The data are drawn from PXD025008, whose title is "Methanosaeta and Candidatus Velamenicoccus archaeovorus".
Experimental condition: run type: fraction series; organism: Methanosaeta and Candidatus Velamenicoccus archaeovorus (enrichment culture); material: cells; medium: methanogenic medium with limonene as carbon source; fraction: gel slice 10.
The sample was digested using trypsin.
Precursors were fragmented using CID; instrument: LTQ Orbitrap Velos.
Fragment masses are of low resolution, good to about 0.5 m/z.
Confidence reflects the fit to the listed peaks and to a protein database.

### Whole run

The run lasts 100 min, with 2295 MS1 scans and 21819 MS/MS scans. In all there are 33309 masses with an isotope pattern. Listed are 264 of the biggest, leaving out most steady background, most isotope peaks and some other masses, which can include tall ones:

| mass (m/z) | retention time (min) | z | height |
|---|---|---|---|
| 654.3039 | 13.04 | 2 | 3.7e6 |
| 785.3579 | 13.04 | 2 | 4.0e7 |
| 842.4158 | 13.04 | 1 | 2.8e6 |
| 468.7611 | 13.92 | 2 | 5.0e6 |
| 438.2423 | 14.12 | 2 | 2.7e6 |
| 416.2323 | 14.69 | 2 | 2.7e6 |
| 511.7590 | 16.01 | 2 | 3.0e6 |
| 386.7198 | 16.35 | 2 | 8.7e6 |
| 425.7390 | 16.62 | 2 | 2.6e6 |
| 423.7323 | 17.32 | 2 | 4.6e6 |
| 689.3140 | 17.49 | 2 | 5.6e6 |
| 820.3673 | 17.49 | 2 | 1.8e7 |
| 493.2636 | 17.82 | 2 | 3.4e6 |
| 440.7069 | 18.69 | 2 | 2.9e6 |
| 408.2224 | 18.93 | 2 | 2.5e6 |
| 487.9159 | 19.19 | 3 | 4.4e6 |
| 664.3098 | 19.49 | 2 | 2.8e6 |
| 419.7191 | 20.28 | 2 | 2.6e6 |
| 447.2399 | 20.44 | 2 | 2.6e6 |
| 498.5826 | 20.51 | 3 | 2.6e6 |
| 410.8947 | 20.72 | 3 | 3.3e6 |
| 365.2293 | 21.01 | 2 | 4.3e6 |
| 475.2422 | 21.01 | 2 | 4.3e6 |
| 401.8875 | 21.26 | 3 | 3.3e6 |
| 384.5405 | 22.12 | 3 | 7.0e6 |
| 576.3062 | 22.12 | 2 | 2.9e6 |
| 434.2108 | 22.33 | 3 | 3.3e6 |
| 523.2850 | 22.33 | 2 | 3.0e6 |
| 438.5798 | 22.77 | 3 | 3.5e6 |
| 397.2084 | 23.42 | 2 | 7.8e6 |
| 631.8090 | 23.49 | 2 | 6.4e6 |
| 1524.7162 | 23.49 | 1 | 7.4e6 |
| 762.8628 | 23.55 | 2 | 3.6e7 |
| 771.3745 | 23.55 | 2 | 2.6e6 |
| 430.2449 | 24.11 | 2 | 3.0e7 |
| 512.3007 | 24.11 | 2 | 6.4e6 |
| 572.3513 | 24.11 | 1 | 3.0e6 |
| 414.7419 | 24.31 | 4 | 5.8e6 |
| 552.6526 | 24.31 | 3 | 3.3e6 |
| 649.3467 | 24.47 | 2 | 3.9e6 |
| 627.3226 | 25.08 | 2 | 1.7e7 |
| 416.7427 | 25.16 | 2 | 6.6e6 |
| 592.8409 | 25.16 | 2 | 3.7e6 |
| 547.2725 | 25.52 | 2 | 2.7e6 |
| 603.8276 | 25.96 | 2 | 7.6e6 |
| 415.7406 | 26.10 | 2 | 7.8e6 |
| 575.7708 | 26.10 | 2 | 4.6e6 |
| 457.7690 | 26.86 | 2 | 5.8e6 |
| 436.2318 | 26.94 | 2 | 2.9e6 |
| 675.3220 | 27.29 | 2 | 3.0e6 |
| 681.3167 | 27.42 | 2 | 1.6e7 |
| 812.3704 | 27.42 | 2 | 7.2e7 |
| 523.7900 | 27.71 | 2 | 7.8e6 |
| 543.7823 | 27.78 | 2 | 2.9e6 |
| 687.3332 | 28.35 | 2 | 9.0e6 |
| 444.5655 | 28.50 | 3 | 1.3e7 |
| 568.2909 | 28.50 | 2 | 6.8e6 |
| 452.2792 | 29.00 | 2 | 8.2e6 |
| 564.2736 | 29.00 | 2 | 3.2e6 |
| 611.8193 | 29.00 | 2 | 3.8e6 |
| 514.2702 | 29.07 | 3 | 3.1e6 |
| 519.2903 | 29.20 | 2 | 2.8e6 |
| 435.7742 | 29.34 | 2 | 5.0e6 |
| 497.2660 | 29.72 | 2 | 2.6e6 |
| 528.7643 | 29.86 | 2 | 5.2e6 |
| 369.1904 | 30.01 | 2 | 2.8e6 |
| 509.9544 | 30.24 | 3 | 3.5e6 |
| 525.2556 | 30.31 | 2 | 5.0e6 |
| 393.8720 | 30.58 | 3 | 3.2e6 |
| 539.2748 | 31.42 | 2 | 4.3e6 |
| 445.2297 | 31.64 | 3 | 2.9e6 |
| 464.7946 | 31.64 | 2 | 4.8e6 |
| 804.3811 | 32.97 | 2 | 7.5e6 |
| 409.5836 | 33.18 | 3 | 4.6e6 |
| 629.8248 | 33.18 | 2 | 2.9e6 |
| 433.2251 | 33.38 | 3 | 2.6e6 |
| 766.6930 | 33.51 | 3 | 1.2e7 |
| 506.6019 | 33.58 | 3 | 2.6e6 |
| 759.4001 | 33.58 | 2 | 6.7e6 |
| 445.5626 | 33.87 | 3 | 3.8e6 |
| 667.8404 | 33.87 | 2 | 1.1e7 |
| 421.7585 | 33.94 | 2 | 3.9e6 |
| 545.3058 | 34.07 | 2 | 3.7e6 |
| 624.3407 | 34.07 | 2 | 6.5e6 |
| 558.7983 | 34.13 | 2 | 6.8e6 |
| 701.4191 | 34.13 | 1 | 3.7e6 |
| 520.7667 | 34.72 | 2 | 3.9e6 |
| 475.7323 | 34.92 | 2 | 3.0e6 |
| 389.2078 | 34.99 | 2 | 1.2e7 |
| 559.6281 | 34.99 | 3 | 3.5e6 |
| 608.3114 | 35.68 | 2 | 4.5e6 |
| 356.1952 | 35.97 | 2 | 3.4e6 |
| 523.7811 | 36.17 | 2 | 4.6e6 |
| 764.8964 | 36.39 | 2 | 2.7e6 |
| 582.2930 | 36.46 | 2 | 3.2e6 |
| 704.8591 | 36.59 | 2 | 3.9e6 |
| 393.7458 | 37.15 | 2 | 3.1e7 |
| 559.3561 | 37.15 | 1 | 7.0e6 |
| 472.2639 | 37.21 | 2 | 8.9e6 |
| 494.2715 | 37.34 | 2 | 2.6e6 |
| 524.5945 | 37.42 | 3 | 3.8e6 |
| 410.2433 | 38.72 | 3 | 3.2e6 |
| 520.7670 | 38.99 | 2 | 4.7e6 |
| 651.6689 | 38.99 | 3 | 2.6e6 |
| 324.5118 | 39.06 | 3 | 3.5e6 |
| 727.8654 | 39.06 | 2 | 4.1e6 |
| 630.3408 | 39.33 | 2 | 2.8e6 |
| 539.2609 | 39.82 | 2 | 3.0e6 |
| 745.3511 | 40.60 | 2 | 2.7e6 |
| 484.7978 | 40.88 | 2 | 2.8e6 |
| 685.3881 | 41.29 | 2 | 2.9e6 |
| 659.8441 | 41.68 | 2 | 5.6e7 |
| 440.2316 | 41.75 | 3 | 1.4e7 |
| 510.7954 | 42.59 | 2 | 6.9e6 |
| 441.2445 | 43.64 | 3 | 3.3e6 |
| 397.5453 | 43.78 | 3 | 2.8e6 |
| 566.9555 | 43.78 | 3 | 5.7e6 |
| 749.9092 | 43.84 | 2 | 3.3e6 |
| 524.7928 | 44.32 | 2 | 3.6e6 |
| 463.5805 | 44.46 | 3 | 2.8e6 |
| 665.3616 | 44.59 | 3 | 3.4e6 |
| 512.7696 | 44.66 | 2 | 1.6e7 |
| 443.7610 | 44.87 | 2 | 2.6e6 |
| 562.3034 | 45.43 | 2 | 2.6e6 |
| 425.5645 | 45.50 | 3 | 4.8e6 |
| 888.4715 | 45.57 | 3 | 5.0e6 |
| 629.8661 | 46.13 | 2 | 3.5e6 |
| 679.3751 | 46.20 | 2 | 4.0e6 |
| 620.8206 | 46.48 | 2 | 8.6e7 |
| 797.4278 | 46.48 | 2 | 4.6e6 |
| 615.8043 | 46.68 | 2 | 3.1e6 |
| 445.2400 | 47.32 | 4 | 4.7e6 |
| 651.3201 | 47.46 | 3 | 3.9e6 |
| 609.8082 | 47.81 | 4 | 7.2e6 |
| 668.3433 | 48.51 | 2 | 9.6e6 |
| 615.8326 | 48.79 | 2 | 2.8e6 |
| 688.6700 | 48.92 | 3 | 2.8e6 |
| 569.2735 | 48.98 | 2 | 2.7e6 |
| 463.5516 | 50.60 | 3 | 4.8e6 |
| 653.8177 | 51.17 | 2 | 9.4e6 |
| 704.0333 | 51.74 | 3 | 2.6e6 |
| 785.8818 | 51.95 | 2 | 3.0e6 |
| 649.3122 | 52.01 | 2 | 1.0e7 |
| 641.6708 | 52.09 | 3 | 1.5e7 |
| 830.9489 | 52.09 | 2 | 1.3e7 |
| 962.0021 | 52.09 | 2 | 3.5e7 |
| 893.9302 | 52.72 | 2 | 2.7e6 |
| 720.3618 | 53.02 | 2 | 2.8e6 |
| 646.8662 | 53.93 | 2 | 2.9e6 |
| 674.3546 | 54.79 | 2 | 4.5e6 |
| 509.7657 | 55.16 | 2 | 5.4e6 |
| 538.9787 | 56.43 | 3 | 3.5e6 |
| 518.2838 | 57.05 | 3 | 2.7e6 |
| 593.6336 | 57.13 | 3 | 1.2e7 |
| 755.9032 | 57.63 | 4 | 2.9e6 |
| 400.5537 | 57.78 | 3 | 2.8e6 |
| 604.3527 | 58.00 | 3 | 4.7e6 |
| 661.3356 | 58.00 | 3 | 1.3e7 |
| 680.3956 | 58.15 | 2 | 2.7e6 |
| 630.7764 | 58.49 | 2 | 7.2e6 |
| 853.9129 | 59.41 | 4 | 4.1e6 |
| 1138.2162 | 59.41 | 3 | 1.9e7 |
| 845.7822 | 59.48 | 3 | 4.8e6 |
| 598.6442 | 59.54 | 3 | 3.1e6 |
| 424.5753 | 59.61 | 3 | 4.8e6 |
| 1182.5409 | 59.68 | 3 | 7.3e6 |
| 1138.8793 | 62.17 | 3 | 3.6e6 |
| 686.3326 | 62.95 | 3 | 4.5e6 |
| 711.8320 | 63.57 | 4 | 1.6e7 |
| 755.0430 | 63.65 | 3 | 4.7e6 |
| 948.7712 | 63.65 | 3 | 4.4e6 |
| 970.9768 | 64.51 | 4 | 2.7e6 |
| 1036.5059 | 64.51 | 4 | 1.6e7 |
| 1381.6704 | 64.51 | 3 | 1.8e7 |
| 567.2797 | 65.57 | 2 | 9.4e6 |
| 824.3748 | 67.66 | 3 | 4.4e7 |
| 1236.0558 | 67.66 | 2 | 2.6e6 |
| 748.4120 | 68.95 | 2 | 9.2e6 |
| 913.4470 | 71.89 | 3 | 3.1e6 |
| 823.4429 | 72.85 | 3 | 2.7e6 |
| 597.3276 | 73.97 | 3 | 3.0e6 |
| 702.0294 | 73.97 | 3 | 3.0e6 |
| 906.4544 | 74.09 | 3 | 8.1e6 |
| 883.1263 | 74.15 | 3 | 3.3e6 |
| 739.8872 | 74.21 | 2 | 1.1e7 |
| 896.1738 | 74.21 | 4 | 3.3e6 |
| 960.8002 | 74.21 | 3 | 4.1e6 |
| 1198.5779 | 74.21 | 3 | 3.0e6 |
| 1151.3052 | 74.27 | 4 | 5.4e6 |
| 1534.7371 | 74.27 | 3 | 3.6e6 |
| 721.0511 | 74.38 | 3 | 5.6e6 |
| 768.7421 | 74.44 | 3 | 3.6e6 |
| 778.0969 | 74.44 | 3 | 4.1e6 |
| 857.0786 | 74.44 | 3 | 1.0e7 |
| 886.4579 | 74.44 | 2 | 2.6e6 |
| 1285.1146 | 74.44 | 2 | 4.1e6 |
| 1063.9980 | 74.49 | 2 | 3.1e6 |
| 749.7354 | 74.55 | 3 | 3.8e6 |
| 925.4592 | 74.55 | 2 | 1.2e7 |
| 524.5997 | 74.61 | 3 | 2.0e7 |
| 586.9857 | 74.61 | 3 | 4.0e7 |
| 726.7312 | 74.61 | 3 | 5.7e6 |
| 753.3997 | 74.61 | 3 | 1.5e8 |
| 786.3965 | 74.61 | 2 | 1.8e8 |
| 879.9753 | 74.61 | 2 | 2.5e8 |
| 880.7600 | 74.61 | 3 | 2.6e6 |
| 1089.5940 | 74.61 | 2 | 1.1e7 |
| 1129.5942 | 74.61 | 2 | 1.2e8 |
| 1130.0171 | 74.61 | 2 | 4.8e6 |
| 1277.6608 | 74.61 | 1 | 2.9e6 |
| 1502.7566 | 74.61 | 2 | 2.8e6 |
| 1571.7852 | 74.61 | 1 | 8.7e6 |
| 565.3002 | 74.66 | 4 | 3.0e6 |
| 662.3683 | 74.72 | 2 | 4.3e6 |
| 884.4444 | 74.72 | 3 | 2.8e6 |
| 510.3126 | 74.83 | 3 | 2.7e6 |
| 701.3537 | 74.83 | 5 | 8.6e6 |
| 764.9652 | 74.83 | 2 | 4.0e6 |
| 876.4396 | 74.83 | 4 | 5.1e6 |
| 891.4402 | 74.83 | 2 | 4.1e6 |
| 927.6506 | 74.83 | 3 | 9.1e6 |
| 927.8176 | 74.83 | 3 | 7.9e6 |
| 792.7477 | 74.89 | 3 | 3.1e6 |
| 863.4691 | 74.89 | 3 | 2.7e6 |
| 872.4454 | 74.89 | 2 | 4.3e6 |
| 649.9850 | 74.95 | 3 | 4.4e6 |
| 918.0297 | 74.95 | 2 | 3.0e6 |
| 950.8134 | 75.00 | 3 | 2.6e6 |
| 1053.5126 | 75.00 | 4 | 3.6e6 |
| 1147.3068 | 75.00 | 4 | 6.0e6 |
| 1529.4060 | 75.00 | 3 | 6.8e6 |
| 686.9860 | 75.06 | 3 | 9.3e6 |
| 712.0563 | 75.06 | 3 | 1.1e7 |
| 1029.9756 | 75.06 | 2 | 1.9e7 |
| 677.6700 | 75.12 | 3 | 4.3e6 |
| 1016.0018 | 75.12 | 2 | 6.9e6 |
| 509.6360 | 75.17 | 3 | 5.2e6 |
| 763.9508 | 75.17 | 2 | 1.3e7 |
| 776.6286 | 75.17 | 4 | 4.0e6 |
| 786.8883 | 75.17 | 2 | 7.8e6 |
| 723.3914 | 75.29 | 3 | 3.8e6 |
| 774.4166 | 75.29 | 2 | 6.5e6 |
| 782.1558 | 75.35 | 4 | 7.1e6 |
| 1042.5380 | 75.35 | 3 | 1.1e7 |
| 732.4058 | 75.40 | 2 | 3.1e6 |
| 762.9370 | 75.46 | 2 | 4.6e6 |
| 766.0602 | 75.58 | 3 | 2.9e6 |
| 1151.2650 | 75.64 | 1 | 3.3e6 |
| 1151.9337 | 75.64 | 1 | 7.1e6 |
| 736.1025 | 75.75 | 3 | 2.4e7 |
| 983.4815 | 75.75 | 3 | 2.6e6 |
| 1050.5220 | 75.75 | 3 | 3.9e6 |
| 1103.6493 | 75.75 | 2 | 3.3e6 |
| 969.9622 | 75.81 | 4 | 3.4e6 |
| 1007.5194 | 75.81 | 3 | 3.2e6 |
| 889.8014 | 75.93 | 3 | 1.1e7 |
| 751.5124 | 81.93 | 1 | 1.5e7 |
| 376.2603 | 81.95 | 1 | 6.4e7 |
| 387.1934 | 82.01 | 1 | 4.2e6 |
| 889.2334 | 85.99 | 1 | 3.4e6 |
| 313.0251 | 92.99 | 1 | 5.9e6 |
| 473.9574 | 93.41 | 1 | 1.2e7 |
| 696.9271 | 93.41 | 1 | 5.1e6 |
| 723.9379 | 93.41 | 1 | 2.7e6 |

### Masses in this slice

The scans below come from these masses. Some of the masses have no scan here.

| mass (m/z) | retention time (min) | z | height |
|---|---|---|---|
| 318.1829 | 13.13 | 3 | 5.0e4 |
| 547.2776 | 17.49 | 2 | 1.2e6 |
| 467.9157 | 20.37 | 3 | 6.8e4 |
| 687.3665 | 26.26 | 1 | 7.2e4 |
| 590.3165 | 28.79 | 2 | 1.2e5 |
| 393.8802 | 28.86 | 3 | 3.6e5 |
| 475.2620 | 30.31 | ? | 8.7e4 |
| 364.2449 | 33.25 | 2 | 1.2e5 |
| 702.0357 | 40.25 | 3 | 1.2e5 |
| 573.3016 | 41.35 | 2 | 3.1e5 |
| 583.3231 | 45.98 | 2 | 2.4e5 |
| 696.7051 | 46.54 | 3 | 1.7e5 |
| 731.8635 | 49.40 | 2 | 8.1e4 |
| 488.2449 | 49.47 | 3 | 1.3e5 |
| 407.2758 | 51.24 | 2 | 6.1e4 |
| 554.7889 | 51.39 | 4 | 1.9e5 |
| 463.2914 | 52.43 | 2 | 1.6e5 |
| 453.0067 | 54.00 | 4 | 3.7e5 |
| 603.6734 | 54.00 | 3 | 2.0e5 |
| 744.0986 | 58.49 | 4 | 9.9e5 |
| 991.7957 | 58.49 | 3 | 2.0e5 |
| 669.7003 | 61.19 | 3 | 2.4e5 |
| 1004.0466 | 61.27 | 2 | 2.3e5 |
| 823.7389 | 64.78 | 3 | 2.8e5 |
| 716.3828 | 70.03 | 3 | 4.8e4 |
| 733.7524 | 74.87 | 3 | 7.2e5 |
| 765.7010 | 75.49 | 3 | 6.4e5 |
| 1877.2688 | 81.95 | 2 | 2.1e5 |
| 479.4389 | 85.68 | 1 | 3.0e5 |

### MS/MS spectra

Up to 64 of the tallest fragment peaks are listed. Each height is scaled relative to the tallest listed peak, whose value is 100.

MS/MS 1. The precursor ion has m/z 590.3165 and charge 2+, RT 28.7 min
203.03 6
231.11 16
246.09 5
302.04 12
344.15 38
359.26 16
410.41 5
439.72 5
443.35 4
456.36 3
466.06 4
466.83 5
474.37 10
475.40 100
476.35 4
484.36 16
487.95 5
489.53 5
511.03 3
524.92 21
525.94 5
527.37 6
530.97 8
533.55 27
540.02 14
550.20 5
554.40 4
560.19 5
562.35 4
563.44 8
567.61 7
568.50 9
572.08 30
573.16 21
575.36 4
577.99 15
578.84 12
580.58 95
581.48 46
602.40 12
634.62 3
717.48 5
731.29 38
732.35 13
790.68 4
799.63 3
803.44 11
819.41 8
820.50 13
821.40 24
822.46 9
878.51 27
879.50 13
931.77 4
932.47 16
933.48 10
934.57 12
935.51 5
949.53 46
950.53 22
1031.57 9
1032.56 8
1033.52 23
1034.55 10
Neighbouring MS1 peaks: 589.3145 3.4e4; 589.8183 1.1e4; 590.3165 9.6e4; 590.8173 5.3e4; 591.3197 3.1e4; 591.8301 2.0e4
Labelled peaks:
| m/z | ion |
|---|---|
| 246.09 | y2 +VK |
| 359.26 | y3 +L |
| 474.37 | y4 +D |
| 602.40 | y5 +K |
| 731.29 | y6 +E |
| 878.51 | y7 +F |
| 439.72 | y7++ |
| 949.53 | y8 +A |
| 475.40 | y8++ |
| 540.02 | y9++ +E |
| 231.11 | b2 +TE |
| 302.04 | b3 +A |
| 821.40 | b7 |
| 934.57 | b8 +L |
| 1033.52 | b9 +V |
| 456.36 | y4-H2O |
| 932.47 | y8-NH3 |
| 530.97 | y9-H2O++ |
| 560.19 | b5-H2O |
| 803.44 | b7-H2O |
| 203.03 | a2 |
| 550.20 | a5 |
| 732.35 | y6 13C |
| 822.46 | b7 13C |
| 879.50 | y7 13C |
| 933.48 | y8-NH3 13C |
| 935.51 | b8 13C |
| 950.53 | y8 13C |
| 1034.55 | b9 13C |
Matches:
#1 TEAFEKDLVK, 99%

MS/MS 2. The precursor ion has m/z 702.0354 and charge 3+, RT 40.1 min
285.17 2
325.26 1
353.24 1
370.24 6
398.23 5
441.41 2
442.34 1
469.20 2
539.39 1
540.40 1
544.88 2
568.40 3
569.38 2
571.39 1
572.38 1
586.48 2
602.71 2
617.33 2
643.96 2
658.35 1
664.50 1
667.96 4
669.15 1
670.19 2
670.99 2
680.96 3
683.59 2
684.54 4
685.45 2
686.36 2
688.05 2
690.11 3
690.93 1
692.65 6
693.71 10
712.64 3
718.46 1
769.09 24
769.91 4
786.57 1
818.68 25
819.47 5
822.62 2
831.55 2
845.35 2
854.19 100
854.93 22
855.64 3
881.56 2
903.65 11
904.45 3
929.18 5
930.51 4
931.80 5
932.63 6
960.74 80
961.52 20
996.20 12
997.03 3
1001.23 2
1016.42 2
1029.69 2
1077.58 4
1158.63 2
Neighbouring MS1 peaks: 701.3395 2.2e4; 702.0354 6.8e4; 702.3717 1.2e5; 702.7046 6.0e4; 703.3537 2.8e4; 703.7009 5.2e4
Labelled peaks:
| m/z | ion |
|---|---|
| 769.09 | y14++ |
| 818.68 | y15++ +V |
| 854.19 | y16++ +A |
| 903.65 | y17++ +V |
| 960.74 | y19++ +GG |
| 996.20 | y20++ +A |
| 398.23 | b5 |
| 469.20 | b6 +A |
| 568.40 | b7 +V |
| 370.24 | a5 |
Matches:
#1 LAGGVAVINVGAATETEM[Oxidation]KEK, 90%

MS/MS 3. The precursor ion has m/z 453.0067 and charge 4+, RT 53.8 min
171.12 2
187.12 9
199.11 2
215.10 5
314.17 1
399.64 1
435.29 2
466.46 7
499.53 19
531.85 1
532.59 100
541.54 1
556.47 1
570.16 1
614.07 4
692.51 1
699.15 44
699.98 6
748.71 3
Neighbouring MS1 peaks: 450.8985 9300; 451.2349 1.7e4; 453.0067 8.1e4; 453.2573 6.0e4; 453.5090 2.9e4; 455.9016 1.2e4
Labelled peaks:
| m/z | ion |
|---|---|
| 614.07 | y10++ |
| 699.15 | y12++ +GL |
| 466.46 | y12+++ |
| 748.71 | y13++ +V |
| 499.53 | y13+++ |
| 532.59 | y14+++ +V |
| 215.10 | b2 +TI |
| 187.12 | a2 |
Matches:
#1 TIVVGLDMAHEVLQKR, 90%

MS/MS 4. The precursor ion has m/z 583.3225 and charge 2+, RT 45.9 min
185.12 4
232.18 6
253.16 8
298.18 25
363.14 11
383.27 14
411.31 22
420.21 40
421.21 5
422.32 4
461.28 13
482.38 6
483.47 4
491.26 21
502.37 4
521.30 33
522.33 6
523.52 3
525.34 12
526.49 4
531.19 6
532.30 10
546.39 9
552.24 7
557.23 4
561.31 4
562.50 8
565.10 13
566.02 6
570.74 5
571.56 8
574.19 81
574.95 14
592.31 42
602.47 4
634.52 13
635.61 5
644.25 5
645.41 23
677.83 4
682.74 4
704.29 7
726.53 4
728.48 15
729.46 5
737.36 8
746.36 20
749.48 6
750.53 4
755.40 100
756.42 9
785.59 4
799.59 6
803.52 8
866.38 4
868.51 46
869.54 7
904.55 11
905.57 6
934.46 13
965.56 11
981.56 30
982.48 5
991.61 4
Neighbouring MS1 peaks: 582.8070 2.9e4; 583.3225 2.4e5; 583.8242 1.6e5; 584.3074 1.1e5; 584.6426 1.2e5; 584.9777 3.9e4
Labelled peaks:
| m/z | ion |
|---|---|
| 232.18 | y2 +GR |
| 363.14 | y3 +M |
| 420.21 | y4 +G |
| 521.30 | y5 +T |
| 592.31 | y6 +A |
| 755.40 | y7 +Y |
| 868.51 | y8 +I |
| 981.56 | y9 +I |
| 491.26 | y9++ |
| 185.12 | b2 +IA |
| 298.18 | b3 +I |
| 411.31 | b4 +I |
| 645.41 | b6 +YA |
| 746.36 | b7 +T |
| 803.52 | b8 +G |
| 934.46 | b9 +M |
| 991.61 | b10 +G |
| 737.36 | y7-H2O |
| 728.48 | b7-H2O |
| 785.59 | b8-H2O |
| 383.27 | a4 |
| 546.39 | a5 |
| 574.19 | parent-H2O++ |
| 421.21 | y4 13C |
| 522.33 | y5 13C |
| 729.46 | b7-H2O 13C |
| 756.42 | y7 13C |
| 869.54 | y8 13C |
| 982.48 | y9 13C |
Matches:
#1 IAIIYATGMGR, 99%

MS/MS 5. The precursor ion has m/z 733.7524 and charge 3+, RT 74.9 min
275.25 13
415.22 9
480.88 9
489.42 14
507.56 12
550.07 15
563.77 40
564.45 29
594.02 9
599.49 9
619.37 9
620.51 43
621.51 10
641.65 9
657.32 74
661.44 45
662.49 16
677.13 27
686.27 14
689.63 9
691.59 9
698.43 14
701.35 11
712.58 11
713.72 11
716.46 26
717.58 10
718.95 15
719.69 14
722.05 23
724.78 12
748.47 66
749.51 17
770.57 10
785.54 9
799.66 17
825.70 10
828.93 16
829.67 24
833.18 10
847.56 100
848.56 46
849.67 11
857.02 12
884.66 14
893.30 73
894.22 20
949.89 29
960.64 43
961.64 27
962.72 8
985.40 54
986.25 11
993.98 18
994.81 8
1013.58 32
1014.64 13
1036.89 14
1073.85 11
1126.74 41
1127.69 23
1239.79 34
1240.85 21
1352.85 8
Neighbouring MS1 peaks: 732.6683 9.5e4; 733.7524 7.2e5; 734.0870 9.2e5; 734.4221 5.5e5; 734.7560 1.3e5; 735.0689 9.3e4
Labelled peaks:
| m/z | ion |
|---|---|
| 275.25 | y2 +KK |
| 489.42 | y4 +VD |
| 661.44 | y6 +GD |
| 748.47 | y7 +S |
| 847.56 | y8 +V |
| 960.64 | y9 +I |
| 480.88 | y9++ |
| 594.02 | y11++ +LL |
| 828.93 | y15++ |
| 893.30 | y16++ +K |
| 949.89 | y17++ +I |
| 985.40 | y18++ +A |
| 657.32 | y18+++ |
| 415.22 | b4 |
| 785.54 | b7 +KEL |
| 884.66 | b8 +V |
| 1013.58 | b9 +E |
| 507.56 | b9++ |
| 1126.74 | b10 +L |
| 563.77 | b10++ |
| 1239.79 | b11 +L |
| 620.51 | b11++ |
| 1352.85 | b12 +I |
| 677.13 | b12++ |
| 662.49 | y6 13C |
| 749.51 | y7 13C |
| 848.56 | y8 13C |
| 961.64 | y9 13C |
| 1014.64 | b9 13C |
| 1127.69 | b10 13C |
| 1240.85 | b11 13C |
Matches:
#1 TEAIKELVELLIVSGDVDKK, 99%

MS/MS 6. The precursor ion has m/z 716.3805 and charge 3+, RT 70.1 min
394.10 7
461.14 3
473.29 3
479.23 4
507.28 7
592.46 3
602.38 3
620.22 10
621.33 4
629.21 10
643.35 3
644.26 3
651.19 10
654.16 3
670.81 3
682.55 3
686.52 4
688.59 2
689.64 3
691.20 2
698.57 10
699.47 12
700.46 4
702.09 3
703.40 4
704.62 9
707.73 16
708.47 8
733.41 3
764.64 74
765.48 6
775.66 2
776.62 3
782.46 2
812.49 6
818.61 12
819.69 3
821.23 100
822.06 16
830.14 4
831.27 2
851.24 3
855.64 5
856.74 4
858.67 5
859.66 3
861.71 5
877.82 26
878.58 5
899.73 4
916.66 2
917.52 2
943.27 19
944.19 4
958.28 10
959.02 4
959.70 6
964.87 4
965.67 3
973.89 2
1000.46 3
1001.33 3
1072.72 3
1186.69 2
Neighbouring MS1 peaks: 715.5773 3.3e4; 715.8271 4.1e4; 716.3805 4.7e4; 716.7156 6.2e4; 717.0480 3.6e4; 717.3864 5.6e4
Labelled peaks:
| m/z | ion |
|---|---|
| 651.19 | y12++ |
| 707.73 | y13++ +N |
| 764.64 | y14++ +I |
| 821.23 | y15++ +I |
| 877.82 | y16++ +I |
| 943.27 | y17++ +M |
| 629.21 | y17+++ |
| 1000.46 | y18++ +D |
| 394.10 | b3 +FDM |
| 507.28 | b4 +I |
| 620.22 | b5 +I |
| 733.41 | b6 +I |
| 621.33 | b5 13C |
Matches:
#1 FDMIIINPAAYTHTSIAIR, 90%

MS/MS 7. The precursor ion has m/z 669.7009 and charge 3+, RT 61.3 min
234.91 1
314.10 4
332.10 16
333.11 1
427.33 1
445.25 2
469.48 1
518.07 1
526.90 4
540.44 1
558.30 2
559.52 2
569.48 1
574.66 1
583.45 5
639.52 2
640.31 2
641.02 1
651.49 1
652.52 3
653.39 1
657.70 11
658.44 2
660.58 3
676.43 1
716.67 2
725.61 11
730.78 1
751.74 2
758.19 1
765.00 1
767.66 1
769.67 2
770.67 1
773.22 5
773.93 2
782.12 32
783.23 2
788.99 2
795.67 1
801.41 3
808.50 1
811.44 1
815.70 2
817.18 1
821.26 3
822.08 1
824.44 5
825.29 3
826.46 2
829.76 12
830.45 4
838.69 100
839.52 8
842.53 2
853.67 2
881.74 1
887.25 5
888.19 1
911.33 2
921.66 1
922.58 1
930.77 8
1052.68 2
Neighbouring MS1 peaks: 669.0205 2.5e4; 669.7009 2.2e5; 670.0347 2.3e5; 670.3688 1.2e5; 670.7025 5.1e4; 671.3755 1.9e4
Labelled peaks:
| m/z | ion |
|---|---|
| 332.10 | y3 +PSE |
| 445.25 | y4 +L |
| 558.30 | y5 +L |
| 657.70 | y6 +V |
| 526.90 | b10++ |
| 583.45 | b11++ +I |
| 725.61 | b14++ +NAV |
| 782.12 | b15++ +L |
| 838.69 | b16++ +L |
| 887.25 | b17++ +P |
| 930.77 | b18++ +S |
| 824.44 | y8-H2O |
| 773.22 | b15-H2O++ |
| 829.76 | b16-H2O++ |
| 825.29 | y8-H2O 13C |
Matches:
#1 ITNRPGQDGIINAVLLPSE, 99%

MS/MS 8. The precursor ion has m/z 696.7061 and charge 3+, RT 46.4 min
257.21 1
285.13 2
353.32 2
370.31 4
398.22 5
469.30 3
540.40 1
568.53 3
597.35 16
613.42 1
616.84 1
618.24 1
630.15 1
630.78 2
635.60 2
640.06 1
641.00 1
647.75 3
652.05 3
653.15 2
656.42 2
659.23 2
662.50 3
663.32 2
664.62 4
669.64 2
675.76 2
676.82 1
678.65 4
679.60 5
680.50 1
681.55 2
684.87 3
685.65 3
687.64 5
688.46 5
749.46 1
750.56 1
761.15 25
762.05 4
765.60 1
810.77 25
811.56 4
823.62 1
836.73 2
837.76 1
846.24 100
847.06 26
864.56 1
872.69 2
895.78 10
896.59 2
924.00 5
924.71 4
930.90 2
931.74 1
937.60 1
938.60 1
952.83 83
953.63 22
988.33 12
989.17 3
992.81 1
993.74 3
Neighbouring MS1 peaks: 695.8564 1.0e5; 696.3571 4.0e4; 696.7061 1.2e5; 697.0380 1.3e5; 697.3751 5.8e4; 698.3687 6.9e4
Against scan 2, the neutral mass is about 15.99 Da lighter. Shared peaks include that scan's b5, b6 and b7. Shifted by that mass, divided by the ion's charge: scan 2's y14++ to 761.15, y15++ to 810.77, y16++ to 846.24, y17++ to 895.78, y19++ to 952.83.
Labelled peaks:
| m/z | ion |
|---|---|
| 761.15 | y14++ |
| 810.77 | y15++ +V |
| 846.24 | y16++ +A |
| 895.78 | y17++ +V |
| 924.00 | y18++ +G |
| 952.83 | y19++ +G |
| 988.33 | y20++ +A |
| 398.22 | b5 |
| 469.30 | b6 +A |
| 568.53 | b7 +V |
| 662.50 | b15++ |
Matches:
#1 LAGGVAVINVGAATETEMKEK, 99%

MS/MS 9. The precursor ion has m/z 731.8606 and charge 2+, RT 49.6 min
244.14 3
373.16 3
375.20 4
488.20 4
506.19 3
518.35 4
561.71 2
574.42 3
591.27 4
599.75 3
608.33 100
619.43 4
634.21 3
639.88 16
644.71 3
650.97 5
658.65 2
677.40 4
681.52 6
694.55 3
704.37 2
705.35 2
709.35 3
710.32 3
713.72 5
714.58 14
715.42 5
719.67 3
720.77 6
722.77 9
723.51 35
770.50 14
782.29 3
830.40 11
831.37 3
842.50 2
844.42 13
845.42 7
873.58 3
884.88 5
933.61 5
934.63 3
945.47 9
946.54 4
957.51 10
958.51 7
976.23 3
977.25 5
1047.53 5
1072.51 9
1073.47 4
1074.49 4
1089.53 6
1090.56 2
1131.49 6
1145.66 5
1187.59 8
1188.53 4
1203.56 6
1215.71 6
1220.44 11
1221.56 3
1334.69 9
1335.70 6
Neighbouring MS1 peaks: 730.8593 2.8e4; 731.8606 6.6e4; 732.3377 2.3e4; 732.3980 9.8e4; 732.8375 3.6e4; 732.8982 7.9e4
Labelled peaks:
| m/z | ion |
|---|---|
| 518.35 | y4 |
| 681.52 | y5 +Y |
| 844.42 | y6 +Y |
| 957.51 | y7 +I |
| 1072.51 | y8 +D |
| 1187.59 | y9 +D |
| 1334.69 | y10 +F |
| 506.19 | b4 |
| 619.43 | b5 +I |
| 782.29 | b6 +Y |
| 945.47 | b7 +Y |
| 373.16 | b3-H2O |
| 488.20 | b4-H2O |
| 722.77 | parent-H2O++ |
| 845.42 | y6 13C |
| 946.54 | b7 13C |
| 958.51 | y7 13C |
| 1073.47 | y8 13C |
| 1188.53 | y9 13C |
| 1335.70 | y10 13C |
Matches:
#1 KFDDIYYTIER, 99%

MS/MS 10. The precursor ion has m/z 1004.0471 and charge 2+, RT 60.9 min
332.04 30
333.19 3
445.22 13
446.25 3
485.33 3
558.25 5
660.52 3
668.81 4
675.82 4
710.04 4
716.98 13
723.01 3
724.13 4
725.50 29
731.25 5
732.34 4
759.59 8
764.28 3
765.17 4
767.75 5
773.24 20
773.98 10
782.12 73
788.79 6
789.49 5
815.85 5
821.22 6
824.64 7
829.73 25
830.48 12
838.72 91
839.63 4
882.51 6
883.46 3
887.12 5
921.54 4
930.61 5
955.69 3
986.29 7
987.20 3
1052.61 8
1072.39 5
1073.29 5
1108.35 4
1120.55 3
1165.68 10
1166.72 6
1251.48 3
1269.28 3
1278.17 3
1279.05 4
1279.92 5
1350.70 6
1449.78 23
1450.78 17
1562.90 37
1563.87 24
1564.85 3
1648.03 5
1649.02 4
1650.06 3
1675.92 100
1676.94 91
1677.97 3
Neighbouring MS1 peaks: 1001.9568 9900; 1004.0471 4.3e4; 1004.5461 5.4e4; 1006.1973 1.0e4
The same neutral mass as scan 7, at another charge and at about the same time. Shared peaks include that scan's b14++, b15++, b16++, y3, y4 and y5.
Labelled peaks:
| m/z | ion |
|---|---|
| 332.04 | y3 +PSE |
| 445.22 | y4 +L |
| 558.25 | y5 +L |
| 955.69 | y9 |
| 485.33 | b4 |
| 882.51 | b8 |
| 1052.61 | b10 +GI |
| 1165.68 | b11 +I |
| 1449.78 | b14 +NAV |
| 725.50 | b14++ |
| 1562.90 | b15 +L |
| 782.12 | b15++ |
| 1675.92 | b16 +L |
| 838.72 | b16++ |
| 921.54 | b9-H2O |
| 1648.03 | a16 |
| 446.25 | y4 13C |
| 883.46 | b8 13C |
| 1166.72 | b11 13C |
| 1450.78 | b14 13C |
| 1563.87 | b15 13C |
| 1676.94 | b16 13C |
Matches:
#1 ITNRPGQDGIINAVLLPSE, 99%

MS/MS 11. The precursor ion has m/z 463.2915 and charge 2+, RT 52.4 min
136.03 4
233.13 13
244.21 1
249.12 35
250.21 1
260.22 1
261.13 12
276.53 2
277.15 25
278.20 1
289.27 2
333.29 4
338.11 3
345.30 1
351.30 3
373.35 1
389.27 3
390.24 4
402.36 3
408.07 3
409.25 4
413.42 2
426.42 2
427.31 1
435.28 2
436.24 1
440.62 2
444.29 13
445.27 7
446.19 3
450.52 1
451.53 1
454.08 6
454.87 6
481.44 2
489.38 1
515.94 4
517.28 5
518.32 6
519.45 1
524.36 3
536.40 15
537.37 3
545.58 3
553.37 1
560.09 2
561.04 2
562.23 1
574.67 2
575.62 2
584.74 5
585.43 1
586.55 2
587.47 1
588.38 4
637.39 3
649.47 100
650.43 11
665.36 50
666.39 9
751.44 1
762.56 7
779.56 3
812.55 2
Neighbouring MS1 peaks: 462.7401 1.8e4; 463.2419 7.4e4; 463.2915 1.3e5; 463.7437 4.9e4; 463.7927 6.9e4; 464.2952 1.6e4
Labelled peaks:
| m/z | ion |
|---|---|
| 536.40 | y4 |
| 649.47 | y5 +I |
| 762.56 | y6 +L |
| 277.15 | b2 +YL |
| 390.24 | b3 +I |
| 779.56 | b6 +YII |
| 518.32 | y4-H2O |
| 249.12 | a2 |
| 519.45 | y4-H2O 13C |
| 537.37 | y4 13C |
| 650.43 | y5 13C |
Matches:
#1 YLIYIIK, 99%

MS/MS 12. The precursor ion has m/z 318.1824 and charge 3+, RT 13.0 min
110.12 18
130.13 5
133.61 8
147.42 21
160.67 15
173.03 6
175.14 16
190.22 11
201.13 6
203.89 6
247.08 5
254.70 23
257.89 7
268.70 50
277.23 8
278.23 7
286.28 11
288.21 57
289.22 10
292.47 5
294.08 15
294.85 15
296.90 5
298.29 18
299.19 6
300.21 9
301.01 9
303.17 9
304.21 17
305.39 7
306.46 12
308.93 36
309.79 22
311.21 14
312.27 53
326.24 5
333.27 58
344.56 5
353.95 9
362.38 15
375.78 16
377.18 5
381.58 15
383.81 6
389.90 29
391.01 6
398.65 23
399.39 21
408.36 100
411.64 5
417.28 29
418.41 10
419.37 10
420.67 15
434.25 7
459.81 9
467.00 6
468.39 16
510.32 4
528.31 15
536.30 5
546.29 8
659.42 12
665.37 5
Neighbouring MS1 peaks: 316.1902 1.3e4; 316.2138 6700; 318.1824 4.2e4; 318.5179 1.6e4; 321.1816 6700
Labelled peaks:
| m/z | ion |
|---|---|
| 175.14 | y1 +R |
| 288.21 | y2 +L |
| 417.28 | y3 +E |
| 546.29 | y4 +E |
| 659.42 | y5 +I |
| 408.36 | y6++ +R |
| 294.08 | b2 +HR |
| 536.30 | b4 +IE |
| 268.70 | b4++ |
| 665.37 | b5 +E |
| 333.27 | b5++ |
| 389.90 | b6++ +L |
| 277.23 | b2-NH3 |
| 312.27 | parent-H2O+++ |
| 110.12 | imm. H |
| 418.41 | y3 13C |
Matches:
#1 HRIEELR, 99%

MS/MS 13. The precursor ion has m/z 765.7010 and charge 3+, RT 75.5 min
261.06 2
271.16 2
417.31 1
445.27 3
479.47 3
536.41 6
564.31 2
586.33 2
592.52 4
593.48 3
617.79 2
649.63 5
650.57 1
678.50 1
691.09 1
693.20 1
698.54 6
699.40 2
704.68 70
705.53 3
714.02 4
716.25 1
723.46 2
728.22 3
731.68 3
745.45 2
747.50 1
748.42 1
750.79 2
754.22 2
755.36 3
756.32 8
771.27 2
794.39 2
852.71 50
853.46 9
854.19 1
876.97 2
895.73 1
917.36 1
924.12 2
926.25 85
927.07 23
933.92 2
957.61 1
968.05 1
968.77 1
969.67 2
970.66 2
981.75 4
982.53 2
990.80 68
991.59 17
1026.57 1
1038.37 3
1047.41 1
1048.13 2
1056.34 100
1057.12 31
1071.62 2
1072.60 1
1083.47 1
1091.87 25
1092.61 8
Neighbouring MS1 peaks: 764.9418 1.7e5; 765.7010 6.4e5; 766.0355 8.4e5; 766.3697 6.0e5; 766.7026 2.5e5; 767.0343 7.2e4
Labelled peaks:
| m/z | ion |
|---|---|
| 723.46 | y5 |
| 479.47 | y7++ +YA |
| 1071.62 | y8 +N |
| 536.41 | y8++ |
| 649.63 | y10++ +LL |
| 714.02 | y11++ +E |
| 771.27 | y12++ +N |
| 852.71 | y13++ +Y |
| 926.25 | y14++ +F |
| 990.80 | y15++ +E |
| 1056.34 | y16++ +M |
| 704.68 | y16+++ |
| 1091.87 | y17++ +A |
| 728.22 | y17+++ |
| 445.27 | b4 |
| 755.36 | b6 +FY |
| 1072.60 | y8 13C |
Matches:
#1 LAMEFYNELLNYAHYFTR, 99%

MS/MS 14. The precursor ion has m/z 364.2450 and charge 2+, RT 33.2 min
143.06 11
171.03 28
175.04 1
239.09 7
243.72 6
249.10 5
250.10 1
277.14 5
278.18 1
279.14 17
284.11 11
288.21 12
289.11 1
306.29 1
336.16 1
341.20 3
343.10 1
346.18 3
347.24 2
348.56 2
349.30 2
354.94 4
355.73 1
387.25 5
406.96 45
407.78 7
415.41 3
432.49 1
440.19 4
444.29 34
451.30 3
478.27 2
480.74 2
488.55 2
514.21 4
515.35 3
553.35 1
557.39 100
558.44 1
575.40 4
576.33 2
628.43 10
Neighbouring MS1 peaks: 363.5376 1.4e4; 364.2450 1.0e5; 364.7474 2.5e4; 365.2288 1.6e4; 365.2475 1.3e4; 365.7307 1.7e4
Labelled peaks:
| m/z | ion |
|---|---|
| 288.21 | y2 +LR |
| 387.25 | y3 +V |
| 444.29 | y4 +G |
| 557.39 | y5 +L |
| 279.14 | y5++ |
| 628.43 | y6 +A |
| 171.03 | b2 +VA |
| 284.11 | b3 +L |
| 341.20 | b4 +G |
| 440.19 | b5 +V |
| 143.06 | a2 |
| 558.44 | y5 13C |
Matches:
#1 VALGVLR, 99%

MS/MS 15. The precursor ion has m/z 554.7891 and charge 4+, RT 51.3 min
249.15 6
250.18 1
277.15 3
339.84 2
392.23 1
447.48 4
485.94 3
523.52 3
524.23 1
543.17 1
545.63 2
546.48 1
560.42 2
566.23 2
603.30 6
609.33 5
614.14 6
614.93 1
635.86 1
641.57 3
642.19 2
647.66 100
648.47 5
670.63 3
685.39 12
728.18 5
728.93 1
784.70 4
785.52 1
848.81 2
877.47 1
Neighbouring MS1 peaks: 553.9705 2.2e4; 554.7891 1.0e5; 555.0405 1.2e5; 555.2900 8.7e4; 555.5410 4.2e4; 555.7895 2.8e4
Labelled peaks:
| m/z | ion |
|---|---|
| 614.14 | y11++ |
| 670.63 | y12++ +L |
| 447.48 | y12+++ |
| 728.18 | y13++ +D |
| 485.94 | y13+++ |
| 784.70 | y14++ +I |
| 523.52 | y14+++ |
| 848.81 | y15++ +Q |
| 609.33 | y16+++ +E |
| 647.66 | y17+++ +D |
| 685.39 | y18+++ +L |
| 277.15 | b2 +YL |
| 249.15 | a2 |
Matches:
#1 YLDEQIDLGAYKEGPHVLR, 99%

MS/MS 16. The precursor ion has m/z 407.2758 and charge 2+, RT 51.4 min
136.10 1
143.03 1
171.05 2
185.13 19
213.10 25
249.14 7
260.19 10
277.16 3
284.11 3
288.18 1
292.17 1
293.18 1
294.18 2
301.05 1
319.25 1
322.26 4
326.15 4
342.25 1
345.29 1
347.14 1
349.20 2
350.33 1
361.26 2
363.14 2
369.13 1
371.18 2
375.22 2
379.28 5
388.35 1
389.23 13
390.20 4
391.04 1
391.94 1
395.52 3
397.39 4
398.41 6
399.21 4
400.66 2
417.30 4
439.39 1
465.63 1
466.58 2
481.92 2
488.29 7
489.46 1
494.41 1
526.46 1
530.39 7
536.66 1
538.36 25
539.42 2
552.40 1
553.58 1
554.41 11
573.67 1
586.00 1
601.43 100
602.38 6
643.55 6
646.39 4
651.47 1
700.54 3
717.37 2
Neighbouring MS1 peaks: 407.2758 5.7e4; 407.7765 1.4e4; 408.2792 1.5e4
Labelled peaks:
| m/z | ion |
|---|---|
| 260.19 | y2 +IK |
| 375.22 | y3 +D |
| 488.29 | y4 +L |
| 601.43 | y5 +L |
| 700.54 | y6 +V |
| 213.10 | b2 +LV |
| 326.15 | b3 +L |
| 554.41 | b5 +LD |
| 185.13 | a2 |
| 398.41 | parent-H2O++ |
| 489.46 | y4 13C |
| 602.38 | y5 13C |
Matches:
#1 LVLLDIK, 98%

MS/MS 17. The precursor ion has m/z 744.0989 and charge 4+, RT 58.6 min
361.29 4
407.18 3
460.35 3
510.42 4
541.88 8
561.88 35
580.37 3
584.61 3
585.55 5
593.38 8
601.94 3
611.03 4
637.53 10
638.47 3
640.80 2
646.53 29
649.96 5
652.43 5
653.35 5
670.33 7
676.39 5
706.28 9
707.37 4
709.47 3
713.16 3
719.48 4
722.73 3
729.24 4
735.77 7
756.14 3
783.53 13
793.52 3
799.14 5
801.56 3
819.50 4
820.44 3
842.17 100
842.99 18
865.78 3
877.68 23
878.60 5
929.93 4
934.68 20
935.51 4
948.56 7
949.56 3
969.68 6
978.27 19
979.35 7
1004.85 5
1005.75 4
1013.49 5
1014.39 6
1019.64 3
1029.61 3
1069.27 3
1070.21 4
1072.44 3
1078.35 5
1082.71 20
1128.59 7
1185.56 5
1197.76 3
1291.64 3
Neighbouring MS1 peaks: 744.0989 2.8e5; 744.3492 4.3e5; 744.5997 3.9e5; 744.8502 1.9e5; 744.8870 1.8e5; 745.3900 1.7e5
Labelled peaks:
| m/z | ion |
|---|---|
| 580.37 | y4 |
| 709.47 | y5 +E |
| 793.52 | y12++ |
| 842.17 | y13++ +P |
| 561.88 | y13+++ |
| 877.68 | y14++ +A |
| 934.68 | y15++ +N |
| 978.27 | y16++ +S |
| 1013.49 | y17++ +A |
| 706.28 | b6 |
| 819.50 | b7 +L |
| 948.56 | b8 +E |
| 1019.64 | b9 +A |
| 1291.64 | b12 +SNA |
| 646.53 | b12++ |
| 1197.76 | b21++ |
| 637.53 | b12-H2O++ |
| 707.37 | b6 13C |
| 949.56 | b8 13C |
Matches:
#1 KLGDEYLEASNAPEEERDFAEYELR, 99%

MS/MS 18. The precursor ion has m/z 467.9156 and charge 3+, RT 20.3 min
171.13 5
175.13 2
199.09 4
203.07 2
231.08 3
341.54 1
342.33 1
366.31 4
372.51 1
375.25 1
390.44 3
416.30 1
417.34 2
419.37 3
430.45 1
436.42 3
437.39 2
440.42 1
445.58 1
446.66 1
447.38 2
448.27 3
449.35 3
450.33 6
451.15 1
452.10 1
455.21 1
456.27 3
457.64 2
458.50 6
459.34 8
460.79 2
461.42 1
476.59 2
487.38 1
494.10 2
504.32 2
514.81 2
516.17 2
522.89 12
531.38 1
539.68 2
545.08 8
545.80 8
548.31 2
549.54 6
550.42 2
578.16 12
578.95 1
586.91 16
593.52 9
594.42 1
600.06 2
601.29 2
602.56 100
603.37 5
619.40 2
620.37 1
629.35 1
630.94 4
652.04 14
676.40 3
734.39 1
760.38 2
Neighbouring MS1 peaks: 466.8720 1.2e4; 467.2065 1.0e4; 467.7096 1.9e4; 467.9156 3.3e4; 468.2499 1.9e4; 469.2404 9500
Labelled peaks:
| m/z | ion |
|---|---|
| 545.08 | y10++ |
| 602.56 | y11++ +D |
| 652.04 | y12++ +V |
| 199.09 | b2 +VV |
| 436.42 | b8++ |
| 593.52 | y11-H2O++ |
| 171.13 | a2 |
Matches:
#1 VVDTQEKADALGR, 55%

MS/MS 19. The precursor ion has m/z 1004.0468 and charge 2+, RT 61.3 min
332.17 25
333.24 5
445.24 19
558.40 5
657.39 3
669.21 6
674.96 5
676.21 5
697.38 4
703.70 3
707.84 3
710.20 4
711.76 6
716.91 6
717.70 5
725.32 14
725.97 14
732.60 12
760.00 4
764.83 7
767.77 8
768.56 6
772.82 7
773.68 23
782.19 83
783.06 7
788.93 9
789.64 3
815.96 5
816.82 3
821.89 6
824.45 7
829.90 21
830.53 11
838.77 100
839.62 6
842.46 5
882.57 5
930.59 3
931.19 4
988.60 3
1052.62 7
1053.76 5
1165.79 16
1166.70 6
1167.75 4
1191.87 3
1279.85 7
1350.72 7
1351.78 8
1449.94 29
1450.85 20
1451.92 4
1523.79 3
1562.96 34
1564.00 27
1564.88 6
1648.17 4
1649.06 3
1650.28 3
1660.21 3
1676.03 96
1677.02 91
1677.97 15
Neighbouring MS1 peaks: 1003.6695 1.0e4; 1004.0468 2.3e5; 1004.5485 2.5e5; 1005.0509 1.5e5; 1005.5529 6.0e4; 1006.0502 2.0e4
The same precursor as scan 10 and at about the same time. The peaks in common include that scan's b14, b15, b15++, b16, b16++, y3, y4 and y5.
Labelled peaks:
| m/z | ion |
|---|---|
| 332.17 | y3 +PSE |
| 445.24 | y4 +L |
| 558.40 | y5 +L |
| 657.39 | y6 +V |
| 842.46 | y8 +NA |
| 882.57 | b8 |
| 1052.62 | b10 +GI |
| 1165.79 | b11 +I |
| 1279.85 | b12 +N |
| 1449.94 | b14 +AV |
| 1562.96 | b15 +L |
| 782.19 | b15++ |
| 1676.03 | b16 +L |
| 838.77 | b16++ |
| 824.45 | y8-H2O |
| 1351.78 | y13-NH3 |
| 1053.76 | b10 13C |
| 1166.70 | b11 13C |
| 1450.85 | b14 13C |
| 1564.00 | b15 13C |
| 1677.02 | b16 13C |
Matches:
#1 ITNRPGQDGIINAVLLPSE, 99%

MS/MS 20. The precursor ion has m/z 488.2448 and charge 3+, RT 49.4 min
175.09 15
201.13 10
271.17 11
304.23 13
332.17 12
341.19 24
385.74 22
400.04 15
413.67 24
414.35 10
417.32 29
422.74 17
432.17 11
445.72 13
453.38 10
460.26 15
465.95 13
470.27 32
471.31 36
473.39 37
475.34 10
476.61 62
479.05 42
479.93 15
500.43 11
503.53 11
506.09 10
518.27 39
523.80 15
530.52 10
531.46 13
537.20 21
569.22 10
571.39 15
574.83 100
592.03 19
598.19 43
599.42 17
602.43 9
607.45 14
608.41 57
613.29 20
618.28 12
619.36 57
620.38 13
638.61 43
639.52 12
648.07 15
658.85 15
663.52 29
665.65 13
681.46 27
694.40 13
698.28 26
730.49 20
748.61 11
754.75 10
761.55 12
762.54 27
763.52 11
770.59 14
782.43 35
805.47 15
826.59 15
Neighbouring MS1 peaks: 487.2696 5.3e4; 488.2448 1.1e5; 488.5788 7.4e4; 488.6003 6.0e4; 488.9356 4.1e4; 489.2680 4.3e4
The same neutral mass as scan 9, in a different charge state and at about the same time. Shared peaks include scan 9's b5, b6, y4 and y5.
Labelled peaks:
| m/z | ion |
|---|---|
| 175.09 | y1 +R |
| 304.23 | y2 +E |
| 417.32 | y3 +I |
| 518.27 | y4 +T |
| 681.46 | y5 +Y |
| 341.19 | y5++ |
| 422.74 | y6++ +Y |
| 479.05 | y7++ +I |
| 619.36 | b5 |
| 782.43 | b6 +Y |
| 473.39 | b7++ +Y |
| 523.80 | b8++ +T |
| 620.38 | b5 13C |
Matches:
#1 KFDDIYYTIER, 99%

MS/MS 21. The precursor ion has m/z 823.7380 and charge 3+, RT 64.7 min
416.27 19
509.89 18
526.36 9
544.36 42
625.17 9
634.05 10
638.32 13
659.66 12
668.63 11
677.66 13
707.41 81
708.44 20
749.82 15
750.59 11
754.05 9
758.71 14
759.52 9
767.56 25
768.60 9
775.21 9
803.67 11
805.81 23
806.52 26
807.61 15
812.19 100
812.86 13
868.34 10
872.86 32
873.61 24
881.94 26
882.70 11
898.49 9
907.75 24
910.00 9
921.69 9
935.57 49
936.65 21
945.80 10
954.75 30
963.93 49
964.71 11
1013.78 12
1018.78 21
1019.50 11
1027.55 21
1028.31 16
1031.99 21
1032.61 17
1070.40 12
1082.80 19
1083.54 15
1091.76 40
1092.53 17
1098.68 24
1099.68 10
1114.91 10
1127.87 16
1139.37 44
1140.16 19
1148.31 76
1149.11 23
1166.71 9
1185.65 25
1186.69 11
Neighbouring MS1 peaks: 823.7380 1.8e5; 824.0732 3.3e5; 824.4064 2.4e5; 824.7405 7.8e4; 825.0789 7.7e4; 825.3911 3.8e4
Labelled peaks:
| m/z | ion |
|---|---|
| 416.27 | y3 +QIR |
| 544.36 | y4 +Q |
| 707.41 | y5 +Y |
| 935.57 | y7 +DL |
| 1098.68 | y8 +Y |
| 1185.65 | y9 +S |
| 803.67 | y13++ |
| 907.75 | y15++ +HA |
| 1013.78 | y17++ +VI |
| 1127.87 | y19++ +DL |
| 881.94 | b16++ |
| 1027.55 | b18++ +YQ |
| 1091.76 | b19++ +Q |
| 1148.31 | b20++ +I |
| 634.05 | b12-H2O++ |
| 526.36 | y4-H2O or b5-NH3 |
| 963.93 | y16++ or b17++ |
| 708.44 | y5 13C |
| 936.65 | y7 13C |
| 1099.68 | y8 13C |
| 1186.69 | y9 13C |
Matches:
#1 QSDLVIHAGDFTSYDLYQQIR, 99%

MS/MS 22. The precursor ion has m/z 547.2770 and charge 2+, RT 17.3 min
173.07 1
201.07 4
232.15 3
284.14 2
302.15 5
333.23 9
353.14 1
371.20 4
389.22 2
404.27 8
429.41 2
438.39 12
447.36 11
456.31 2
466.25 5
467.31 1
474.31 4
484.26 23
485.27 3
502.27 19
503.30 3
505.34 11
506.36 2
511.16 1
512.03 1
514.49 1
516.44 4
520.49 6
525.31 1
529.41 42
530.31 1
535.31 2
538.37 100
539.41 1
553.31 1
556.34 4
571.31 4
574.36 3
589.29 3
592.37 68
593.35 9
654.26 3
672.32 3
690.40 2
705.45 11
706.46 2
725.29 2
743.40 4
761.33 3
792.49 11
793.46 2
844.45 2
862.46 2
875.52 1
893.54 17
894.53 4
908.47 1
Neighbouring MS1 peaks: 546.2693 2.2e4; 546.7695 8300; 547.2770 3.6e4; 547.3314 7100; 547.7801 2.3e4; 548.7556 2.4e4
Labelled peaks:
| m/z | ion |
|---|---|
| 232.15 | y2 +GR |
| 333.23 | y3 +T |
| 404.27 | y4 +A |
| 505.34 | y5 +T |
| 592.37 | y6 +S |
| 705.45 | y7 +I |
| 792.49 | y8 +S |
| 893.54 | y9 +T |
| 447.36 | y9++ |
| 201.07 | b2 +AE |
| 302.15 | b3 +T |
| 389.22 | b4 +S |
| 502.27 | b5 +I |
| 589.29 | b6 +S |
| 690.40 | b7 +T |
| 761.33 | b8 +A |
| 862.46 | b9 +T |
| 574.36 | y6-H2O |
| 438.39 | y9-H2O++ |
| 371.20 | b4-H2O |
| 484.26 | b5-H2O |
| 571.31 | b6-H2O |
| 672.32 | b7-H2O |
| 743.40 | b8-H2O |
| 474.31 | a5 |
| 538.37 | parent-H2O++ |
| 485.27 | b5-H2O 13C |
| 503.30 | b5 13C |
| 506.36 | y5 13C |
| 593.35 | y6 13C |
| 706.46 | y7 13C |
| 793.46 | y8 13C |
| 894.53 | y9 13C |
Matches:
#1 AETSISTATGR, 99%

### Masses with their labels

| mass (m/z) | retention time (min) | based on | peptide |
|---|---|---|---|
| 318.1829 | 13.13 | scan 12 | HRIEELR |
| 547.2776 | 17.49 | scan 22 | AETSISTATGR |
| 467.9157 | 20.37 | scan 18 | VVDTQEKADALGR (uncertain) |
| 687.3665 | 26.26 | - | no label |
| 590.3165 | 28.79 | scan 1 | TEAFEKDLVK |
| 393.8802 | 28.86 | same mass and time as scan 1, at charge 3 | TEAFEKDLVK |
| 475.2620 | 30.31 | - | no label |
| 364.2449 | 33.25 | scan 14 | VALGVLR |
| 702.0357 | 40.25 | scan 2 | LAGGVAVINVGAATETEM[Oxidation]KEK |
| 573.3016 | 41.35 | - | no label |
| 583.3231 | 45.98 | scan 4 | IAIIYATGMGR |
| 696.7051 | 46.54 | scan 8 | LAGGVAVINVGAATETEMKEK |
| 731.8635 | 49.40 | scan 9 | KFDDIYYTIER |
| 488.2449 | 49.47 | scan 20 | KFDDIYYTIER |
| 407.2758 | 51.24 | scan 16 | LVLLDIK |
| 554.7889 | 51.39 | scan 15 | YLDEQIDLGAYKEGPHVLR |
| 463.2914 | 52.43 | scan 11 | YLIYIIK |
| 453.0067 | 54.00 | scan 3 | TIVVGLDMAHEVLQKR |
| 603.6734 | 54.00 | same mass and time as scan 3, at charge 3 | TIVVGLDMAHEVLQKR |
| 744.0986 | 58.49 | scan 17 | KLGDEYLEASNAPEEERDFAEYELR |
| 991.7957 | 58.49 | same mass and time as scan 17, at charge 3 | KLGDEYLEASNAPEEERDFAEYELR |
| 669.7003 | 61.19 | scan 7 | ITNRPGQDGIINAVLLPSE |
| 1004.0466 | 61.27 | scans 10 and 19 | ITNRPGQDGIINAVLLPSE |
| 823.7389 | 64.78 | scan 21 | QSDLVIHAGDFTSYDLYQQIR |
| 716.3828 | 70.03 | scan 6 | FDMIIINPAAYTHTSIAIR |
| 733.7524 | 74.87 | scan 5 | TEAIKELVELLIVSGDVDKK |
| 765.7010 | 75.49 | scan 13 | LAMEFYNELLNYAHYFTR |
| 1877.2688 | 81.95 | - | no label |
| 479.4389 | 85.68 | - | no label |